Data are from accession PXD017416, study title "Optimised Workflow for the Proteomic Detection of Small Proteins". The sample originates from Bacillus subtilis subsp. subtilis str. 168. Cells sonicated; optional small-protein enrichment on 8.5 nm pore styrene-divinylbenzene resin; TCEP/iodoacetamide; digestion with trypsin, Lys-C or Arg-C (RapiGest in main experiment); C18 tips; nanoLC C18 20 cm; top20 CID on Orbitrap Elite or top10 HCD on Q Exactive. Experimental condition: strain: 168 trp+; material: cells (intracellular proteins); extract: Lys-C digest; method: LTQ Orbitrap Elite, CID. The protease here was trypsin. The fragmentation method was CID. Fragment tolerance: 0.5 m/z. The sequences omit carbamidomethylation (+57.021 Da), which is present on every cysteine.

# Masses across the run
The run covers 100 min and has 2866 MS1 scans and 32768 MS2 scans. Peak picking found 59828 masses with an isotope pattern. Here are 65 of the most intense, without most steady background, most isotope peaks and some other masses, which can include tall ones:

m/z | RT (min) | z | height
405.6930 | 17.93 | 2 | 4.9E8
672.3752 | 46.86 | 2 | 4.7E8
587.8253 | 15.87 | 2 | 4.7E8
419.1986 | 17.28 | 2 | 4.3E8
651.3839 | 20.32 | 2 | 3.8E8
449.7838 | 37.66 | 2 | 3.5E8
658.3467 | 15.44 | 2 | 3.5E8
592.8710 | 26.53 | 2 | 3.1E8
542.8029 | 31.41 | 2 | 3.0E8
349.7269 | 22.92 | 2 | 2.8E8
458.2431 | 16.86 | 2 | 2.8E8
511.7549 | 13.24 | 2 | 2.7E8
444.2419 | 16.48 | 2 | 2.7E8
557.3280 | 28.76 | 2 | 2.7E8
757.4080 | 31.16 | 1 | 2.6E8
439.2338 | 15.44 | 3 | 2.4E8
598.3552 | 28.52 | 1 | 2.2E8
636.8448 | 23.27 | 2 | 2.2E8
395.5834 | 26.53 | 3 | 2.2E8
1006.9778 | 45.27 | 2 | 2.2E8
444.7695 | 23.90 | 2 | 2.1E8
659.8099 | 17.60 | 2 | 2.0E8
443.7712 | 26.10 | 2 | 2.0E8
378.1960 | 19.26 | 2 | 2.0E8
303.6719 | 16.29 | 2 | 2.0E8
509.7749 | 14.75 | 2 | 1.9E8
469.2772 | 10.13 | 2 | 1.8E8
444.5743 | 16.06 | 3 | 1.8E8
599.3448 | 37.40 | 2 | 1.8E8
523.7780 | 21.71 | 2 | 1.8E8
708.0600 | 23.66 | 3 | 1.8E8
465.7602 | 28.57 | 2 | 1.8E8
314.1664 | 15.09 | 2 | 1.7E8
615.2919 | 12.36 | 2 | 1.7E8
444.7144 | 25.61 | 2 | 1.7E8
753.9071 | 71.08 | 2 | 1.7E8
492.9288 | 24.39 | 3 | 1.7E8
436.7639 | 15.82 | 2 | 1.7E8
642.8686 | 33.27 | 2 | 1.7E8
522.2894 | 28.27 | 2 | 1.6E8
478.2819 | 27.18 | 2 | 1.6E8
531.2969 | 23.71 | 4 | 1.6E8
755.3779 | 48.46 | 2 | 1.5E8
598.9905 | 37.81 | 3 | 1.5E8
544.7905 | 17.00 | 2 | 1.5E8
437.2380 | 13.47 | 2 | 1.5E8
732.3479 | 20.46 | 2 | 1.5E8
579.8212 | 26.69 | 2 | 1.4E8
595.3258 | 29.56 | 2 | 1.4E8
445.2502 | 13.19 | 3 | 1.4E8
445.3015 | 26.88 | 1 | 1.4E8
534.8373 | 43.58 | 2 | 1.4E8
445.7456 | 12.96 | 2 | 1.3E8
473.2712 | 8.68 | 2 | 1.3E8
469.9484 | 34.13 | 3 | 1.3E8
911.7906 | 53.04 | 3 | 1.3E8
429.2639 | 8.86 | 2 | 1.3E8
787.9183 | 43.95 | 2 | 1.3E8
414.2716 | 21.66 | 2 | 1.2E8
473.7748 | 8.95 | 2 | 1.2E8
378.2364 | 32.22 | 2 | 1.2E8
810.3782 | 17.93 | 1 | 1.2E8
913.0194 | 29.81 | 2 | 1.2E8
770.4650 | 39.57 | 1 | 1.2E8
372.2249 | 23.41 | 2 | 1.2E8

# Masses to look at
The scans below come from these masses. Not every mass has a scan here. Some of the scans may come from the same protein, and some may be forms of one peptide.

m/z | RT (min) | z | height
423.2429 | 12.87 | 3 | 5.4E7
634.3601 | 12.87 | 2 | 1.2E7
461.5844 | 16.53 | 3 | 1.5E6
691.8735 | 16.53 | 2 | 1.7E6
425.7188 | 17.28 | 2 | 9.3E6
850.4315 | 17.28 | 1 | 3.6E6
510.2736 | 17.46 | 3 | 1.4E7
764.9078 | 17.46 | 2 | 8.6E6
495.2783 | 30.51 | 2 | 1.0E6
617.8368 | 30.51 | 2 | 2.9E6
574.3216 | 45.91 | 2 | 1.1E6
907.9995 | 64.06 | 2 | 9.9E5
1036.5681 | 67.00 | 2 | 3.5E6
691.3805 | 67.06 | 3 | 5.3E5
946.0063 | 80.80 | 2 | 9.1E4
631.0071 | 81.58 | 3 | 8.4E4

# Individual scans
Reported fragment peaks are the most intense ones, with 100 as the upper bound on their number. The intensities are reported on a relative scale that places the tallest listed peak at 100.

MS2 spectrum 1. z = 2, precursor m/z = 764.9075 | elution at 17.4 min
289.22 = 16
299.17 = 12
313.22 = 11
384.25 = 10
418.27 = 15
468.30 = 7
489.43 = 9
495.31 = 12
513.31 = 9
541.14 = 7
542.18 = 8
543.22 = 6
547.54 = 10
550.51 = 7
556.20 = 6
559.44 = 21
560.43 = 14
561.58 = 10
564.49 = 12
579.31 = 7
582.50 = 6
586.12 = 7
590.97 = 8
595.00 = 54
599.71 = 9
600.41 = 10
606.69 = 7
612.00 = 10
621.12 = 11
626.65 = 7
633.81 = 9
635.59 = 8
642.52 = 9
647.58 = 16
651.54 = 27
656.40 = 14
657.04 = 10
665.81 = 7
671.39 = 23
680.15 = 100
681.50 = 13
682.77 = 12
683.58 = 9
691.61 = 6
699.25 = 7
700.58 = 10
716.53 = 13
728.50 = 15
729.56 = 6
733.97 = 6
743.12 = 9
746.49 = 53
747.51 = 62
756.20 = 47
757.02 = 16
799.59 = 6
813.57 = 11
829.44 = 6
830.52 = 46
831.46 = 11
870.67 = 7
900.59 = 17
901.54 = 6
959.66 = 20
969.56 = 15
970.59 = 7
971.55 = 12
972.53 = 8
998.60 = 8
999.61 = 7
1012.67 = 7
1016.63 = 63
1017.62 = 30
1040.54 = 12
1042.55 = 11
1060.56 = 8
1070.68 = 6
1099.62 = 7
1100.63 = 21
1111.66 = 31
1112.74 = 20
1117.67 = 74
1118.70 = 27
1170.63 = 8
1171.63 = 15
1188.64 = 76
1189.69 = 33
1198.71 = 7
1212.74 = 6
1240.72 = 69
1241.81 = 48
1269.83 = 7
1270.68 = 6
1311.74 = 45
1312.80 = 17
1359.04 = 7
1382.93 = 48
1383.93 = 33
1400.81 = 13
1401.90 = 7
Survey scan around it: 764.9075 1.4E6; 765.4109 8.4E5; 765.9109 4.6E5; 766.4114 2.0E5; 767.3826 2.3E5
First choice: GIGIATGENRAAEAAK
Est. probability: 0.99
Next best: none
Source protein: Cell division protein FtsZ (ftsZ, P17865)
Fragment annotation: 289.22 y3 | 313.22 a4 | 384.25 a5 | 418.27 y4 | 489.43 y5 | 495.31 b6-H2O | 513.31 b6 | 559.44 y11(2+) | 560.43 y6 | 595.00 y12(2+) | 651.54 y13(2+) | 680.15 y14(2+) | 681.50 b8-H2O | 716.53 y7 | 756.20 p-H2O(2+) | 813.57 b9 | 830.52 y8 | 831.46 y8 isotope | 959.66 y9 | 969.56 b10 | 970.59 b10 isotope | 998.60 y10-H2O | 1012.67 a11 | 1016.63 y10 | 1017.62 y10 isotope | 1040.54 b11 | 1099.62 y11-H2O | 1100.63 y11-NH3 | 1111.66 b12 | 1112.74 b12 isotope | 1117.67 y11 | 1118.70 y11 isotope | 1170.63 y12-H2O | 1171.63 y12-NH3 | 1188.64 y12 | 1189.69 y12 isotope | 1212.74 a13 | 1240.72 b13 | 1241.81 b13 isotope | 1311.74 b14 | 1312.80 b14 isotope | 1382.93 b15 | 1383.93 b15 isotope

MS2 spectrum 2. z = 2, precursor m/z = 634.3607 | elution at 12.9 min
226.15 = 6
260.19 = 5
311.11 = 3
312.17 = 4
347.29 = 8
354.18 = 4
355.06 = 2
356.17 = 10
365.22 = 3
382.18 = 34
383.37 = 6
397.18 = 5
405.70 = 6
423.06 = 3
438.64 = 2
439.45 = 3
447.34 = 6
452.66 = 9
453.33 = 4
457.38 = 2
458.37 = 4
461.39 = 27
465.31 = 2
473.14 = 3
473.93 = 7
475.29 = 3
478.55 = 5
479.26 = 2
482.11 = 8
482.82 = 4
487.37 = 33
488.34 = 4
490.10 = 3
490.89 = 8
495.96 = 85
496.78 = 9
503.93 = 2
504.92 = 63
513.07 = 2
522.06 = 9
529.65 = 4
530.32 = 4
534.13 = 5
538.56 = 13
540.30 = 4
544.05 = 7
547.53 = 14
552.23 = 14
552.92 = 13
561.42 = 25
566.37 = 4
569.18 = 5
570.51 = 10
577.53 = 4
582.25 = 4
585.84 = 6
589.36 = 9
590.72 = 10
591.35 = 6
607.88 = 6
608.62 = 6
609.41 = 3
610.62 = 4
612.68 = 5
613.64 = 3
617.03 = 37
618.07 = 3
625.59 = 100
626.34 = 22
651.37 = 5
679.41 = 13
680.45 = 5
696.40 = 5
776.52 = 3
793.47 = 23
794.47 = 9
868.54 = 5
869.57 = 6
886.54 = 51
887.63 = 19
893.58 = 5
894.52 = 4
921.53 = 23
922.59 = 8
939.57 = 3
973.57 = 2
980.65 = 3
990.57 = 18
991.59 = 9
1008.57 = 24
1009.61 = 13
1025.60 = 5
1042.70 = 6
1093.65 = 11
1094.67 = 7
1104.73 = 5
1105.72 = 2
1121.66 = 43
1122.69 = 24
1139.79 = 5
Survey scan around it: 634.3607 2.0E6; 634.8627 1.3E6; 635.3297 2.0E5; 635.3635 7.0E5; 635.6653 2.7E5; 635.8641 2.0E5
First choice: PQRPSLNQSIK
Est. probability: 0.99
Next best: none
Source protein: Cell division protein FtsZ (ftsZ, P17865)
Fragment annotation: 226.15 b2 | 260.19 y2 | 347.29 y3 | 354.18 a3 | 365.22 b3-NH3 | 382.18 b3 | 383.37 b3 isotope | 457.38 y4-H2O | 461.39 b4-H2O or b8(2+) | 475.29 y4 | 479.26 b4 | 504.92 b9(2+) | 522.06 y9(2+) | 561.42 b10(2+) | 566.37 b5 | 589.36 y5 | 625.59 p-H2O(2+) | 626.34 p-NH3(2+) | 679.41 b6 | 680.45 b6 isotope | 776.52 b7-NH3 | 793.47 b7 | 794.47 b7 isotope | 868.54 y8-H2O | 886.54 y8 | 887.63 y8 isotope | 921.53 b8 | 922.59 b8 isotope | 990.57 b9-H2O | 991.59 b9-H2O isotope | 1008.57 b9 | 1009.61 b9 isotope | 1025.60 y9-NH3 | 1042.70 y9 | 1093.65 a10 | 1121.66 b10 | 1122.69 b10 isotope

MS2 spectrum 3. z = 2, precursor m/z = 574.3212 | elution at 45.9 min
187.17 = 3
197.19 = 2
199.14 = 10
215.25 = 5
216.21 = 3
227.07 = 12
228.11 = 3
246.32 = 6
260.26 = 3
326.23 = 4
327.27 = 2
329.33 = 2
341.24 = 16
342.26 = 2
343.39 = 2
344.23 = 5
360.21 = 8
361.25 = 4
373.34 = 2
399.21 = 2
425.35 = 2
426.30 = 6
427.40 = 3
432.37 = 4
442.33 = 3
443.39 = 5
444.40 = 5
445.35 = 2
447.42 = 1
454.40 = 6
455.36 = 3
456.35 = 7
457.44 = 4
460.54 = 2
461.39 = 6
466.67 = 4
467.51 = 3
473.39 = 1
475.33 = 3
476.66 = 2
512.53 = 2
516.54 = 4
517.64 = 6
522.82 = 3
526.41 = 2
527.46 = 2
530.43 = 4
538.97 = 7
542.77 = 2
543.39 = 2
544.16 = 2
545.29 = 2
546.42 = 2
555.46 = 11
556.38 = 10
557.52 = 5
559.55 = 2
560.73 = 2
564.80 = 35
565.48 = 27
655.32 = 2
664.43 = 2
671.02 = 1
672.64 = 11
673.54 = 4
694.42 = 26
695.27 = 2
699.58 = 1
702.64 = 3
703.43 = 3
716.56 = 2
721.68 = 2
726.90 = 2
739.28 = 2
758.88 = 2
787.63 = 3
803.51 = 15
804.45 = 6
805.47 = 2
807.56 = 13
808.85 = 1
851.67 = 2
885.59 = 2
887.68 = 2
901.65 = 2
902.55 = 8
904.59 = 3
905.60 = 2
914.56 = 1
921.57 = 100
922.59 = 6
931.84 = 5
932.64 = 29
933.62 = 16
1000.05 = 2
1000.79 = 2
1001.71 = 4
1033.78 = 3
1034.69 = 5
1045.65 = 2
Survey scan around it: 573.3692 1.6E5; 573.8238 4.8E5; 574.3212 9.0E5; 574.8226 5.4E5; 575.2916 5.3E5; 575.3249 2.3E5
First choice: LINLDFADVK
Est. probability: 0.99
Next best: none
Source protein: Cell division protein FtsZ (ftsZ, P17865)
Fragment annotation: 199.14 a2 | 227.07 b2 | 246.32 y2 | 341.24 b3 | 344.23 y3-NH3 | 361.25 y3 | 426.30 a4 | 432.37 y4 | 454.40 b4 | 565.48 p-H2O(2+) | 694.42 y6 | 695.27 y6 isotope | 787.63 b7 | 807.56 y7 | 902.55 b8 | 904.59 y8-NH3 | 905.60 y8-NH3 isotope | 921.57 y8 | 922.59 y8 isotope | 1001.71 b9 | 1034.69 y9

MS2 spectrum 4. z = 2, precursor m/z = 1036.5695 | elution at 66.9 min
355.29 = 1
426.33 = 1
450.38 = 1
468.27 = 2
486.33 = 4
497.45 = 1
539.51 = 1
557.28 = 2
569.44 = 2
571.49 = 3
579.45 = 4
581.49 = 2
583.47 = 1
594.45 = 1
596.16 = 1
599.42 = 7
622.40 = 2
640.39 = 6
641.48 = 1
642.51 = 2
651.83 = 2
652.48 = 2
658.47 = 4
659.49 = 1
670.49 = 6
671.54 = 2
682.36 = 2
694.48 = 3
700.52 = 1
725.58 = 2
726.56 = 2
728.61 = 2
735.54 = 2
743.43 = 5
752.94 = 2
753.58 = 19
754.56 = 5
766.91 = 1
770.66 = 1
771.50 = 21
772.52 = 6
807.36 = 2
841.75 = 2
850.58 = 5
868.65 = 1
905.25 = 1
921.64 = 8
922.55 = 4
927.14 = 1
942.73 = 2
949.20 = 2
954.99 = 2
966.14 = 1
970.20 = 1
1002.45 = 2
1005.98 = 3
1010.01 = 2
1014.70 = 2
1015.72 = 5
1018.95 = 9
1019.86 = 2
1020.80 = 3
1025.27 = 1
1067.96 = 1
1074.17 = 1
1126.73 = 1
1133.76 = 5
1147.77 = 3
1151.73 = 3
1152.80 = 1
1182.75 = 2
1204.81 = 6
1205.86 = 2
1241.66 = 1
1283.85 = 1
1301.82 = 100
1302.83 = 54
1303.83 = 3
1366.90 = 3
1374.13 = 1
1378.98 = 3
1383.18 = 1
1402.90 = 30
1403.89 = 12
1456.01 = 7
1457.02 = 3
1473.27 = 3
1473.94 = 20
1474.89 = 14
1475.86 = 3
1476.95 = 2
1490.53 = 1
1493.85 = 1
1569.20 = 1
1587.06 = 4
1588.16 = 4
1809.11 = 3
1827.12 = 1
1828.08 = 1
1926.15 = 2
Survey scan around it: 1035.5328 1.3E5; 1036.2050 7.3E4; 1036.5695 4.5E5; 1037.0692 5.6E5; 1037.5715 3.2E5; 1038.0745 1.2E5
Against scan 3, the neutral mass is about 924.50 Da heavier. Shared peaks include that scan's y6 and y8. Shifted by that mass: that scan's b2 to 1151.73 (b12 here), b4 to 1378.98 (b14 here), b8 to 1827.12 (b18 here).
First choice: GISDLIATPGLINLDFADVK
Est. probability: 0.99
Next best: none
Source protein: Cell division protein FtsZ (ftsZ, P17865)
Fragment annotation: 468.27 b5-H2O | 486.33 b5 | 571.49 a6 | 579.45 y5 | 581.49 b6-H2O | 599.42 b6 | 670.49 b7 | 671.54 b7 isotope | 694.48 y6 | 743.43 a8 | 753.58 b8-H2O | 771.50 b8 | 772.52 b8 isotope | 921.64 y8 | 922.55 y8 isotope | 1020.80 b11-H2O | 1133.76 b12-H2O | 1147.77 y10 | 1151.73 b12 | 1152.80 b12 isotope | 1204.81 y11 | 1205.86 y11 isotope | 1301.82 y12 | 1302.83 y12 isotope | 1378.98 b14 | 1402.90 y13 | 1403.89 y13 isotope | 1456.01 y14-H2O | 1457.02 y14-H2O isotope | 1473.94 y14 | 1474.89 y14 isotope | 1587.06 y15 | 1588.16 y15 isotope | 1809.11 b18-H2O | 1827.12 b18 | 1828.08 b18 isotope

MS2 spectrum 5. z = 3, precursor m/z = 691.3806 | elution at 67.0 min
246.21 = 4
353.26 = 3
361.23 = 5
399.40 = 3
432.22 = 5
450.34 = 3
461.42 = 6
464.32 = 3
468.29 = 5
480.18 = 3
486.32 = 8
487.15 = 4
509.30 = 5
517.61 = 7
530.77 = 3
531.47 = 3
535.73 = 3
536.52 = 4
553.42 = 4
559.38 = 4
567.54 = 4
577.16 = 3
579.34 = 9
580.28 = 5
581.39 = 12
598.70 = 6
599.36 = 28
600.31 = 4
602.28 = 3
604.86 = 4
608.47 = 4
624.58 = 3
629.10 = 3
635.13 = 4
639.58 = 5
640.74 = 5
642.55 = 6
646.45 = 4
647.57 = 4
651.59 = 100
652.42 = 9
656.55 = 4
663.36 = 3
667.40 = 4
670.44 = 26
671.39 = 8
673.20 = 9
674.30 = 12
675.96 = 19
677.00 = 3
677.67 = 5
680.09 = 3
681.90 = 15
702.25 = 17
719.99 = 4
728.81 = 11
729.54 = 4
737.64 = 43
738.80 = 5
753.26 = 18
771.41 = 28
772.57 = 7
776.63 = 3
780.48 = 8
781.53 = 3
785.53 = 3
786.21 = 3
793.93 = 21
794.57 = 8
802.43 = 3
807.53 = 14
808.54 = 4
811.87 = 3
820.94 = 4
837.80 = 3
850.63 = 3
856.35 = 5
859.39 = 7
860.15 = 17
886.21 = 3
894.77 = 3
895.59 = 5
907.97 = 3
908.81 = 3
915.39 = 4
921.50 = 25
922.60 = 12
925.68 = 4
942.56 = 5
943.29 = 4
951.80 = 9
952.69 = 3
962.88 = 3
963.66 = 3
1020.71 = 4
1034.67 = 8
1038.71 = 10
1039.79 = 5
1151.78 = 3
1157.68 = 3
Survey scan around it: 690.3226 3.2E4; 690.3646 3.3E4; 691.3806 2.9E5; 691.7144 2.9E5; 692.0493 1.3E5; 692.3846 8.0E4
The same neutral mass as scan 4, at another charge and at about the same time. The peaks in common include that scan's b5, b6, b7, b8, b12, y5 and y8.
First choice: GISDLIATPGLINLDFADVK
Est. probability: 0.99
Next best: none
Source protein: Cell division protein FtsZ (ftsZ, P17865)
Fragment annotation: 246.21 y2 | 361.23 y3 | 432.22 y4 | 468.29 b5-H2O | 486.32 b5 | 579.34 y5 | 581.39 b6-H2O | 599.36 b6 | 600.31 b6 isotope | 651.59 y12(2+) | 670.44 b7 | 671.39 b7 isotope | 702.25 y13(2+) | 737.64 y14(2+) | 771.41 b8 | 772.57 b8 isotope | 793.93 y15(2+) | 807.53 y7 | 808.54 y7 isotope | 921.50 y8 | 922.60 y8 isotope | 951.80 y18(2+) | 1034.67 y9 | 1038.71 b11 | 1039.79 b11 isotope | 1151.78 b12

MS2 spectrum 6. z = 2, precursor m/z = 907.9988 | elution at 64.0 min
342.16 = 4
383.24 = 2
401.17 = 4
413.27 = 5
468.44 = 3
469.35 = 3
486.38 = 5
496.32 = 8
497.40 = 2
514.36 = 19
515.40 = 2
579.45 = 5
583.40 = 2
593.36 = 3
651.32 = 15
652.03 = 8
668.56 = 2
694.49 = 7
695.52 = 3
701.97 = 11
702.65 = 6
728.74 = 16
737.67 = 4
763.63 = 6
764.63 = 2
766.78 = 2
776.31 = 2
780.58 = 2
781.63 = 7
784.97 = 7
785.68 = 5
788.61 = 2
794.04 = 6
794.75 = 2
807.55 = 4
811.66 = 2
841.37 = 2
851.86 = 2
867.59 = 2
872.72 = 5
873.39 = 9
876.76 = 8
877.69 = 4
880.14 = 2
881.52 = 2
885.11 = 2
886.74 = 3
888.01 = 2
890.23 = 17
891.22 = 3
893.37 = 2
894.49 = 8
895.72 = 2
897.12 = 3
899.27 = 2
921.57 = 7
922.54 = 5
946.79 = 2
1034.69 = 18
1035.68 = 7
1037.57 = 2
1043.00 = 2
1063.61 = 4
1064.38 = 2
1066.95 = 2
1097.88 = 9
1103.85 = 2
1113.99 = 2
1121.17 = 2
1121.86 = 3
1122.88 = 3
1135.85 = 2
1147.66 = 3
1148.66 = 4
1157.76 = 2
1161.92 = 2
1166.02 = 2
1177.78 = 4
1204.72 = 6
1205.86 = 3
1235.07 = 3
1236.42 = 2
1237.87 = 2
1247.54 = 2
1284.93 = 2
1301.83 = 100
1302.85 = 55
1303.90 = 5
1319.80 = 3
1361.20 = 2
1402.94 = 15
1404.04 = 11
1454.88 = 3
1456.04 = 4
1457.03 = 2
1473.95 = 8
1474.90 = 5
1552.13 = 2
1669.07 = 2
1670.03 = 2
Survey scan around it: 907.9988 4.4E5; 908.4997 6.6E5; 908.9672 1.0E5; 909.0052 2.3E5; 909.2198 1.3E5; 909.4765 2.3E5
Relative to scan 5, the neutral mass is about 257.14 Da lighter. Shared peaks include that scan's y5, y7, y8, y9, y13(2+), y14(2+) and y15(2+). Moved by the same mass: scan 5's b7 to 413.27 (b4 here), b8 to 514.36 (b5 here), b11 to 781.63 (b8 here).
First choice: DLIATPGLINLDFADVK
Est. probability: 0.99
Next best: none
Source protein: Cell division protein FtsZ (ftsZ, P17865)
Fragment annotation: 413.27 b4 | 486.38 a5 | 496.32 b5-H2O | 514.36 b5 | 515.40 b5 isotope | 579.45 y5 | 593.36 b6-H2O | 694.49 y6 | 695.52 y6 isotope | 701.97 y13(2+) | 728.74 y14-H2O(2+) | 737.67 y14(2+) | 763.63 b8-H2O | 764.63 b8-H2O isotope | 781.63 b8 | 794.04 y15(2+) | 807.55 y7 | 876.76 b9-H2O | 877.69 b9-H2O isotope | 921.57 y8 | 922.54 y8 isotope | 1034.69 y9 | 1035.68 y9 isotope | 1121.86 b11 | 1147.66 y10 | 1204.72 y11 | 1205.86 y11 isotope | 1301.83 y12 | 1302.85 y12 isotope | 1402.94 y13 | 1404.04 y13 isotope | 1454.88 b14 | 1473.95 y14 | 1474.90 y14 isotope | 1669.07 b16 | 1670.03 b16 isotope

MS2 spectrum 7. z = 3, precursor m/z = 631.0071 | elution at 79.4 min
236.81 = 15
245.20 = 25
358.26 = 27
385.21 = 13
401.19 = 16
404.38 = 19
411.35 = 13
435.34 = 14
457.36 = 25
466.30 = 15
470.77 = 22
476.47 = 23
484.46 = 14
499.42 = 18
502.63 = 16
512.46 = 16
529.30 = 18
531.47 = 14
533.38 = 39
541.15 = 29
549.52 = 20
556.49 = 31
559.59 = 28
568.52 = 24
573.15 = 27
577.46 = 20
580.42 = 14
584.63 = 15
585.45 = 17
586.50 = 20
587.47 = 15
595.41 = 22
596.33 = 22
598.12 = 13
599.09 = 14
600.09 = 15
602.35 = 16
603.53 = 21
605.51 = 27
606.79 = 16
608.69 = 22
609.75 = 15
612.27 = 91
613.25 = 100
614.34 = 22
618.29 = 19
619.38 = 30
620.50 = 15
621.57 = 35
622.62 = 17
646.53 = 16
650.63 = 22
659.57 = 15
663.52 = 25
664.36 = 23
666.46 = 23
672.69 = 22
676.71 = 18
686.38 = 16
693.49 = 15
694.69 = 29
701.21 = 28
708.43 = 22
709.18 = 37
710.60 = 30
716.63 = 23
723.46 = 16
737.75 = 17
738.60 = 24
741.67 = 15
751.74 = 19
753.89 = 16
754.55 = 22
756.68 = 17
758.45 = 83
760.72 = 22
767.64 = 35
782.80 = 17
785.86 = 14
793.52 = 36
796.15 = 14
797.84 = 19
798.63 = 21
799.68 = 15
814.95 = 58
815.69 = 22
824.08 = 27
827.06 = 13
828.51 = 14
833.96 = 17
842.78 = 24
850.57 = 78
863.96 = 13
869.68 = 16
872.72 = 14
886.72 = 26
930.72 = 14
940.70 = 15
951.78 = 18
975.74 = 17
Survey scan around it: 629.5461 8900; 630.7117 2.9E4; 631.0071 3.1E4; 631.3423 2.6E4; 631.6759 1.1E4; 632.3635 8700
First choice: DEIVVTVIATGFIEQEK
Est. probability: 0.99
Next best: none
Source protein: Cell division protein FtsZ (ftsZ, P17865)
Fragment annotation: 245.20 b2 | 358.26 b3 | 404.38 y3 | 435.34 b8(2+) | 457.36 b4 | 476.47 y8(2+) | 533.38 y4 | 556.49 b5 | 568.52 y10(2+) | 646.53 y5 | 767.64 y14(2+) | 793.52 y6 | 824.08 y15(2+) | 850.57 y7 | 869.68 b8 | 940.70 b9

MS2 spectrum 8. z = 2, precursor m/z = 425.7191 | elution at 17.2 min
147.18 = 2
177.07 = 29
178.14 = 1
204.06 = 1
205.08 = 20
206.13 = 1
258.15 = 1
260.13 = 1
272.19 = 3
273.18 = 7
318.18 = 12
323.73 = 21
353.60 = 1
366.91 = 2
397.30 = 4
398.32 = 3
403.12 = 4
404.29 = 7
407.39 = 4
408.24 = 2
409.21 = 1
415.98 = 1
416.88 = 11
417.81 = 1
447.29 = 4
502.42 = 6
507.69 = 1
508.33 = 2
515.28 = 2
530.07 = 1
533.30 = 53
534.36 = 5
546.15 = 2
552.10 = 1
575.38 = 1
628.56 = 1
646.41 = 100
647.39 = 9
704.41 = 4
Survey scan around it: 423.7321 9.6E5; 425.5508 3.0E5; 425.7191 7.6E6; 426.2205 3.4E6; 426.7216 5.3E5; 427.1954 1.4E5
Relative to scan 7, this peptide measures about 1040.58 Da lighter. The peaks in common include scan 7's y3, y4 and y5.
First choice: GFIEQEK
Est. probability: 0.99
Next best: none
Source protein: Cell division protein FtsZ (ftsZ, P17865)
Fragment annotation: 147.18 y1 | 177.07 a2 | 205.08 b2 | 318.18 b3 | 323.73 y5(2+) | 397.30 y6(2+) | 404.29 y3 | 416.88 p-H2O(2+) | 447.29 b4 | 515.28 y4-H2O | 533.30 y4 | 534.36 y4 isotope | 575.38 b5 | 646.41 y5 | 647.39 y5 isotope | 704.41 b6

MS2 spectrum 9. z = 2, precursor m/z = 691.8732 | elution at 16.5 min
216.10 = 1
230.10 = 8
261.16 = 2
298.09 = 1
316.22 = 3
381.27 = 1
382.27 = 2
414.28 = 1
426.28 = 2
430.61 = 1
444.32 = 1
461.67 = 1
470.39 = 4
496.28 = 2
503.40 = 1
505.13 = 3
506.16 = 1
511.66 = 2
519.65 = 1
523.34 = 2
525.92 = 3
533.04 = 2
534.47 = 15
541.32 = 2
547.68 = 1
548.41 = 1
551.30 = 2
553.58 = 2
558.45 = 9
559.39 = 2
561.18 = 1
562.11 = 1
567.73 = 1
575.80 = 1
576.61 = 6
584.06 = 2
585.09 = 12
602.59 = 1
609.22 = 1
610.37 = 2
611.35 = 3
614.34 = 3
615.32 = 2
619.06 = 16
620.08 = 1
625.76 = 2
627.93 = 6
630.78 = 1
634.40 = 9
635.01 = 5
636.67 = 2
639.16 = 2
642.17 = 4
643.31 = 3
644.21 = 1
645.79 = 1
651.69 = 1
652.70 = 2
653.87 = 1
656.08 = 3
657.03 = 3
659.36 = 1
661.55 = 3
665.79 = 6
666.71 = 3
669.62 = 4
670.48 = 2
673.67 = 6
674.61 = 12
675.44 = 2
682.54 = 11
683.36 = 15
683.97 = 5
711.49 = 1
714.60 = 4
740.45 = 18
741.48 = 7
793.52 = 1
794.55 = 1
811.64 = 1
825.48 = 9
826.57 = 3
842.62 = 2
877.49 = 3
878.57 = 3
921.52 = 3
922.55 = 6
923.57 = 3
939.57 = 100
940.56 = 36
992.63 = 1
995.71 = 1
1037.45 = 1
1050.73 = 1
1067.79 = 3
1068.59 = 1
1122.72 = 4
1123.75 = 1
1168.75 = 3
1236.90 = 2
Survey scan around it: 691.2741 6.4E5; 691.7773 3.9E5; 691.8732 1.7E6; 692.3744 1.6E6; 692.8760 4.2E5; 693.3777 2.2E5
First choice: DVTKPQRPSLNQ
Est. probability: 0.99
Next best: none
Source protein: Cell division protein FtsZ (ftsZ, P17865)
Fragment annotation: 316.22 b3 | 470.39 y8(2+) | 534.47 y9(2+) | 558.45 y5 | 559.39 y5 isotope | 585.09 y10(2+) | 619.06 b11(2+) | 634.40 y11(2+) | 669.62 b6 | 670.48 b6 isotope | 714.60 y6 | 825.48 b7 | 826.57 b7 isotope | 921.52 y8-H2O | 939.57 y8 | 940.56 y8 isotope | 1067.79 y9 | 1122.72 b10 | 1123.75 b10 isotope | 1168.75 y10 | 1236.90 b11

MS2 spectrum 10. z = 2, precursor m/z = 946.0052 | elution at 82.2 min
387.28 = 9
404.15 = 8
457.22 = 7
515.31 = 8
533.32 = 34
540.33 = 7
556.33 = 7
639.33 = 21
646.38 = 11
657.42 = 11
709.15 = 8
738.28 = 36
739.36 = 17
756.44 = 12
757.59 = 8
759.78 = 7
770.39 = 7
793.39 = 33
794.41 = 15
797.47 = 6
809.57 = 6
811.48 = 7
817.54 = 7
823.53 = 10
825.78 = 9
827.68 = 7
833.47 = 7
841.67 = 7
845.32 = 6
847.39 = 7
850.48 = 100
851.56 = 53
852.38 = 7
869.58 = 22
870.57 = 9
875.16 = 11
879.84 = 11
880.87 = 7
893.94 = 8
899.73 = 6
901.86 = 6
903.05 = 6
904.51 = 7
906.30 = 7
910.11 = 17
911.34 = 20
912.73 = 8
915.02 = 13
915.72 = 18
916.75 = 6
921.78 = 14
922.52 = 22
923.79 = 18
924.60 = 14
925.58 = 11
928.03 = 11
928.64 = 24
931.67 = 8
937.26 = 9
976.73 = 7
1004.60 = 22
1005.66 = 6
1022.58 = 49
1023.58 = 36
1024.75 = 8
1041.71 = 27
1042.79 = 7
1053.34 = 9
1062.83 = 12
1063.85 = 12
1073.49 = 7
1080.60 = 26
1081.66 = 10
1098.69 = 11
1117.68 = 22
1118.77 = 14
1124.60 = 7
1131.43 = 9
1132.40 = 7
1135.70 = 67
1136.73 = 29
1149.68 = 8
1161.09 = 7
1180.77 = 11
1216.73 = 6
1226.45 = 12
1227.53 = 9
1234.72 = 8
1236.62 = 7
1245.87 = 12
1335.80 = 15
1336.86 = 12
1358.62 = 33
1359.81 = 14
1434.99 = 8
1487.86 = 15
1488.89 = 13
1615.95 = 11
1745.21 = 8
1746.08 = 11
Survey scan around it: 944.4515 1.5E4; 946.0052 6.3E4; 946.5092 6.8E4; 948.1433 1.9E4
Same neutral mass as scan 7, at another charge, but 3 min later. Shared peaks include that scan's b4, b5, b8, y3, y4, y5, y6 and y7.
First choice: DEIVVTVIATGFIEQEK
Est. probability: 0.99
Next best: none
Source protein: Cell division protein FtsZ (ftsZ, P17865)
Fragment annotation: 387.28 y3-NH3 | 404.15 y3 | 457.22 b4 | 515.31 y4-H2O | 533.32 y4 | 556.33 b5 | 639.33 b6-H2O | 646.38 y5 | 657.42 b6 | 756.44 b7 | 757.59 b7 isotope | 793.39 y6 | 794.41 y6 isotope | 833.47 y7-NH3 | 850.48 y7 | 851.56 y7 isotope | 869.58 b8 | 870.57 b8 isotope | 922.52 b9-H2O | 937.26 p-H2O(2+) | 1004.60 y9-H2O | 1005.66 y9-H2O isotope | 1022.58 y9 | 1023.58 y9 isotope | 1041.71 b10 | 1042.79 b10 isotope | 1080.60 b11-H2O | 1081.66 b11-H2O isotope | 1098.69 b11 | 1117.68 y10-H2O | 1118.77 y10-H2O isotope | 1135.70 y10 | 1136.73 y10 isotope | 1216.73 y11-H2O | 1234.72 y11 | 1245.87 b12 | 1335.80 y12 | 1336.86 y12 isotope | 1358.62 b13 | 1359.81 b13 isotope | 1487.86 b14 | 1488.89 b14 isotope | 1615.95 b15

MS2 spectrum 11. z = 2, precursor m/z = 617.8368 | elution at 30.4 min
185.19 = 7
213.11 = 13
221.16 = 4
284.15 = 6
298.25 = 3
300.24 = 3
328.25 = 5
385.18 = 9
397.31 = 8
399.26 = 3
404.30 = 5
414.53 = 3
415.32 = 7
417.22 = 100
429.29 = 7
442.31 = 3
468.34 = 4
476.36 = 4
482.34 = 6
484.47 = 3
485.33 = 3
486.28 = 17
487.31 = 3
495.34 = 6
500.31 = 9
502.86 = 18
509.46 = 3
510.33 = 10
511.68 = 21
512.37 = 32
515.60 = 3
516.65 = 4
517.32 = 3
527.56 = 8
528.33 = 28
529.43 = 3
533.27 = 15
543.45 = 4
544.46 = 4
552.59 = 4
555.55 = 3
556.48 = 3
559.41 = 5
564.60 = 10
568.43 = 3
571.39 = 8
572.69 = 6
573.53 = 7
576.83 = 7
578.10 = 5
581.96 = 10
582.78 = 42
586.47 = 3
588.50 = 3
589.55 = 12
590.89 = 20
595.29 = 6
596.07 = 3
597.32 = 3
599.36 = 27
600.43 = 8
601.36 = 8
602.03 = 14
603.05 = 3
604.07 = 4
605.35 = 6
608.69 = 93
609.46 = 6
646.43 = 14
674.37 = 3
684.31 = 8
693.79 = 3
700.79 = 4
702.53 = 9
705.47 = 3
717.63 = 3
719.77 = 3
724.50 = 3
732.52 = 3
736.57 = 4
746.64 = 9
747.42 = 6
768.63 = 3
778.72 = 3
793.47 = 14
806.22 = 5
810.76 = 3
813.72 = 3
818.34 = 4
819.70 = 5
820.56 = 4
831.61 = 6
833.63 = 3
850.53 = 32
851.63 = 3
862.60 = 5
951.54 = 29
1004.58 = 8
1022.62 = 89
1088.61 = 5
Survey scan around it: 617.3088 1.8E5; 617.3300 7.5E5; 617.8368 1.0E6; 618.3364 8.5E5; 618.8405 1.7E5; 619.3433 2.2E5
Compared with scan 8, the neutral mass is about 384.24 Da heavier. The peaks in common include scan 8's y3, y4, y5 and y6(2+). Moved by the same mass: scan 8's b2 to 589.55 (b6 here), b3 to 702.53 (b7 here), b4 to 831.61 (b8 here), b6 to 1088.61 (b10 here).
First choice: VIATGFIEQEK
Est. probability: 0.99
Next best: none
Source protein: Cell division protein FtsZ (ftsZ, P17865)
Fragment annotation: 185.19 a2 | 213.11 b2 | 385.18 b4 | 397.31 y6(2+) | 404.30 y3 | 442.31 b5 | 502.86 y9-H2O(2+) | 533.27 y4 | 571.39 b6-H2O | 589.55 b6 | 608.69 p-H2O(2+) | 646.43 y5 | 702.53 b7 | 793.47 y6 | 831.61 b8 | 850.53 y7 | 851.63 y7 isotope | 951.54 y8 | 1004.58 y9-H2O | 1022.62 y9 | 1088.61 b10

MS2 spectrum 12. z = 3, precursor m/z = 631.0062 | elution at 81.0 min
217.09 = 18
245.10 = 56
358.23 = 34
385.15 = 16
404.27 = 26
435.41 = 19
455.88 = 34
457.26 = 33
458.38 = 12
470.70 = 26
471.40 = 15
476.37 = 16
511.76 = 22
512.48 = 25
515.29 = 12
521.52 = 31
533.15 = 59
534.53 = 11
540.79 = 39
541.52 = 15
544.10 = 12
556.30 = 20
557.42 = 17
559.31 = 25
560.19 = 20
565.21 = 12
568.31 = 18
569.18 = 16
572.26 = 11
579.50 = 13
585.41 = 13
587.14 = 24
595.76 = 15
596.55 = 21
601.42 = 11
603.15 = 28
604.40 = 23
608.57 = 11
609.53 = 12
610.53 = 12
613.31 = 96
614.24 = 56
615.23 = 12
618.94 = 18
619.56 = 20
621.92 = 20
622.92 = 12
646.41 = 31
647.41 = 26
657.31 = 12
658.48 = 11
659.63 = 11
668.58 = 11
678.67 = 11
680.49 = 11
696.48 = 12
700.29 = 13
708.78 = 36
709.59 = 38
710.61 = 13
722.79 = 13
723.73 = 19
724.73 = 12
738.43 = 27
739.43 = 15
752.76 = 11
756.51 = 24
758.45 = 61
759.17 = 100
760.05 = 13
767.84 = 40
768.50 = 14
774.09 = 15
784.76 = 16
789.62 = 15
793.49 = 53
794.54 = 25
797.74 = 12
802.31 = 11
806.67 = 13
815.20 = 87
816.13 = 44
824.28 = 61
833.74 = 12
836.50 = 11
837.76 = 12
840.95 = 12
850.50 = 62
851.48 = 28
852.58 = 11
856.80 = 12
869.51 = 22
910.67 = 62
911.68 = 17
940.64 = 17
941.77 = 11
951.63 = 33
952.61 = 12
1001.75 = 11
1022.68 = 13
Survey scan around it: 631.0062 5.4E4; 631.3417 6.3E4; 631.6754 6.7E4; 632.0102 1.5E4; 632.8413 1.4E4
Same neutral mass as scan 10, in a different charge state. Shared peaks include that scan's b5, b6, b7, b8, y3, y5, y6 and y7.
First choice: DEIVVTVIATGFIEQEK
Est. probability: 0.99
Next best: none
Source protein: Cell division protein FtsZ (ftsZ, P17865)
Fragment annotation: 245.10 b2 | 358.23 b3 | 404.27 y3 | 435.41 b8(2+) | 457.26 b4 | 458.38 b4 isotope | 476.37 y8(2+) | 515.29 y4-H2O | 521.52 b10(2+) | 556.30 b5 | 568.31 y10(2+) | 646.41 y5 | 657.31 b6 | 668.58 y12(2+) | 738.43 b7-H2O | 739.43 b7-H2O isotope | 756.51 b7 | 767.84 y14(2+) | 793.49 y6 | 794.54 y6 isotope | 824.28 y15(2+) | 850.50 y7 | 851.48 y7 isotope | 869.51 b8 | 940.64 b9 | 941.77 b9 isotope | 951.63 y8 | 952.61 y8 isotope

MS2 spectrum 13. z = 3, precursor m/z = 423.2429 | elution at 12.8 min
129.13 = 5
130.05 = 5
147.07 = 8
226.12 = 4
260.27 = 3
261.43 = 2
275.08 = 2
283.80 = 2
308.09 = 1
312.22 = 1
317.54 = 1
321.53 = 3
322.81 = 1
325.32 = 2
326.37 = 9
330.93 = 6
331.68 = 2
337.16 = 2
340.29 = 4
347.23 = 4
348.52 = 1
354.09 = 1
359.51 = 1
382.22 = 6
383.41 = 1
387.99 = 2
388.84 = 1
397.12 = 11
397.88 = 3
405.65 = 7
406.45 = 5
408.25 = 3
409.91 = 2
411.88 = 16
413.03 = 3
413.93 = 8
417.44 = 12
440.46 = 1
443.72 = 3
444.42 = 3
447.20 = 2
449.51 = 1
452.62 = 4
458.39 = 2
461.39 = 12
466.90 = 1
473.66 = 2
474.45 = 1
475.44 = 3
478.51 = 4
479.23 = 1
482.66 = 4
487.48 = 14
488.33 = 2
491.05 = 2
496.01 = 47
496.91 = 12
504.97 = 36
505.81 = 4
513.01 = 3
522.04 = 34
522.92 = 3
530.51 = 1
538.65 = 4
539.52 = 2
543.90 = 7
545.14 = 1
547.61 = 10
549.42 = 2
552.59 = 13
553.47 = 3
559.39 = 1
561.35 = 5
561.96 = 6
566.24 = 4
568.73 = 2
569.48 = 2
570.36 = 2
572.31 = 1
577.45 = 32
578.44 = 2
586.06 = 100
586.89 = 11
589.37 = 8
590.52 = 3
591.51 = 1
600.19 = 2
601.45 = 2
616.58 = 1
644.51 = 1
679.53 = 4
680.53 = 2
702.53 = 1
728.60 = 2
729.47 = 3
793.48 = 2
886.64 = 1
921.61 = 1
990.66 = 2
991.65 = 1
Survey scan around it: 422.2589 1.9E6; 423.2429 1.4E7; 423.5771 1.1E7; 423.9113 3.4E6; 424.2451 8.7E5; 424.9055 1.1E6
Same neutral mass as scan 2, at another charge and at about the same time. Recurring here: that scan's b6, b7, b9(2+), b10(2+), y2, y3, y5 and y9(2+).
First choice: PQRPSLNQSIK
Est. probability: 0.99
Next best: none
Source protein: Cell division protein FtsZ (ftsZ, P17865)
Fragment annotation: 129.13 y1-H2O | 147.07 y1 | 226.12 b2 | 260.27 y2 | 283.80 b5(2+) | 340.29 b6(2+) | 347.23 y3 | 382.22 b3 | 383.41 b3 isotope | 397.12 b7(2+) | 417.44 p-H2O(3+) | 443.72 y8(2+) | 461.39 b8(2+) | 496.01 b9-H2O(2+) | 504.97 b9(2+) | 522.04 y9(2+) | 552.59 b10-H2O(2+) | 561.35 b10(2+) | 566.24 b5 | 586.06 y10(2+) | 589.37 y5 | 590.52 y5 isotope | 679.53 b6 | 680.53 b6 isotope | 793.48 b7

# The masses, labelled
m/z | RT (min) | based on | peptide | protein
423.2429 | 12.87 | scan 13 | PQRPSLNQSIK | ftsZ
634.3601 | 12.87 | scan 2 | PQRPSLNQSIK | ftsZ
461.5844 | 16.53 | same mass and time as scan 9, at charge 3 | DVTKPQRPSLNQ | ftsZ
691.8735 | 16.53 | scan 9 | DVTKPQRPSLNQ | ftsZ
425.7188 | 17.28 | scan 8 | GFIEQEK | ftsZ
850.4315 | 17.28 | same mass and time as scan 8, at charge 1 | GFIEQEK | ftsZ
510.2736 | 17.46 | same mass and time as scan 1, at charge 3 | GIGIATGENRAAEAAK | ftsZ
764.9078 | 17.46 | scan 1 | GIGIATGENRAAEAAK | ftsZ
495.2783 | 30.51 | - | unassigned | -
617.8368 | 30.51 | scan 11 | VIATGFIEQEK | ftsZ
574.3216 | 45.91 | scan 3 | LINLDFADVK | ftsZ
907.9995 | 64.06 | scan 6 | DLIATPGLINLDFADVK | ftsZ
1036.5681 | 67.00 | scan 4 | GISDLIATPGLINLDFADVK | ftsZ
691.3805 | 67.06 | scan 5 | GISDLIATPGLINLDFADVK | ftsZ
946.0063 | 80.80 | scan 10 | DEIVVTVIATGFIEQEK | ftsZ
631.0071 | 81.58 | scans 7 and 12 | DEIVVTVIATGFIEQEK | ftsZ

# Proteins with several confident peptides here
- Scans 1, 2, 3, 4, 5, 6, 7, 8, 9, 10, 11, 12 and 13: 9 peptides of Cell division protein FtsZ (ftsZ, P17865). These scans cover residues 196-215, 227-242 and 304-335 of its 382 residues.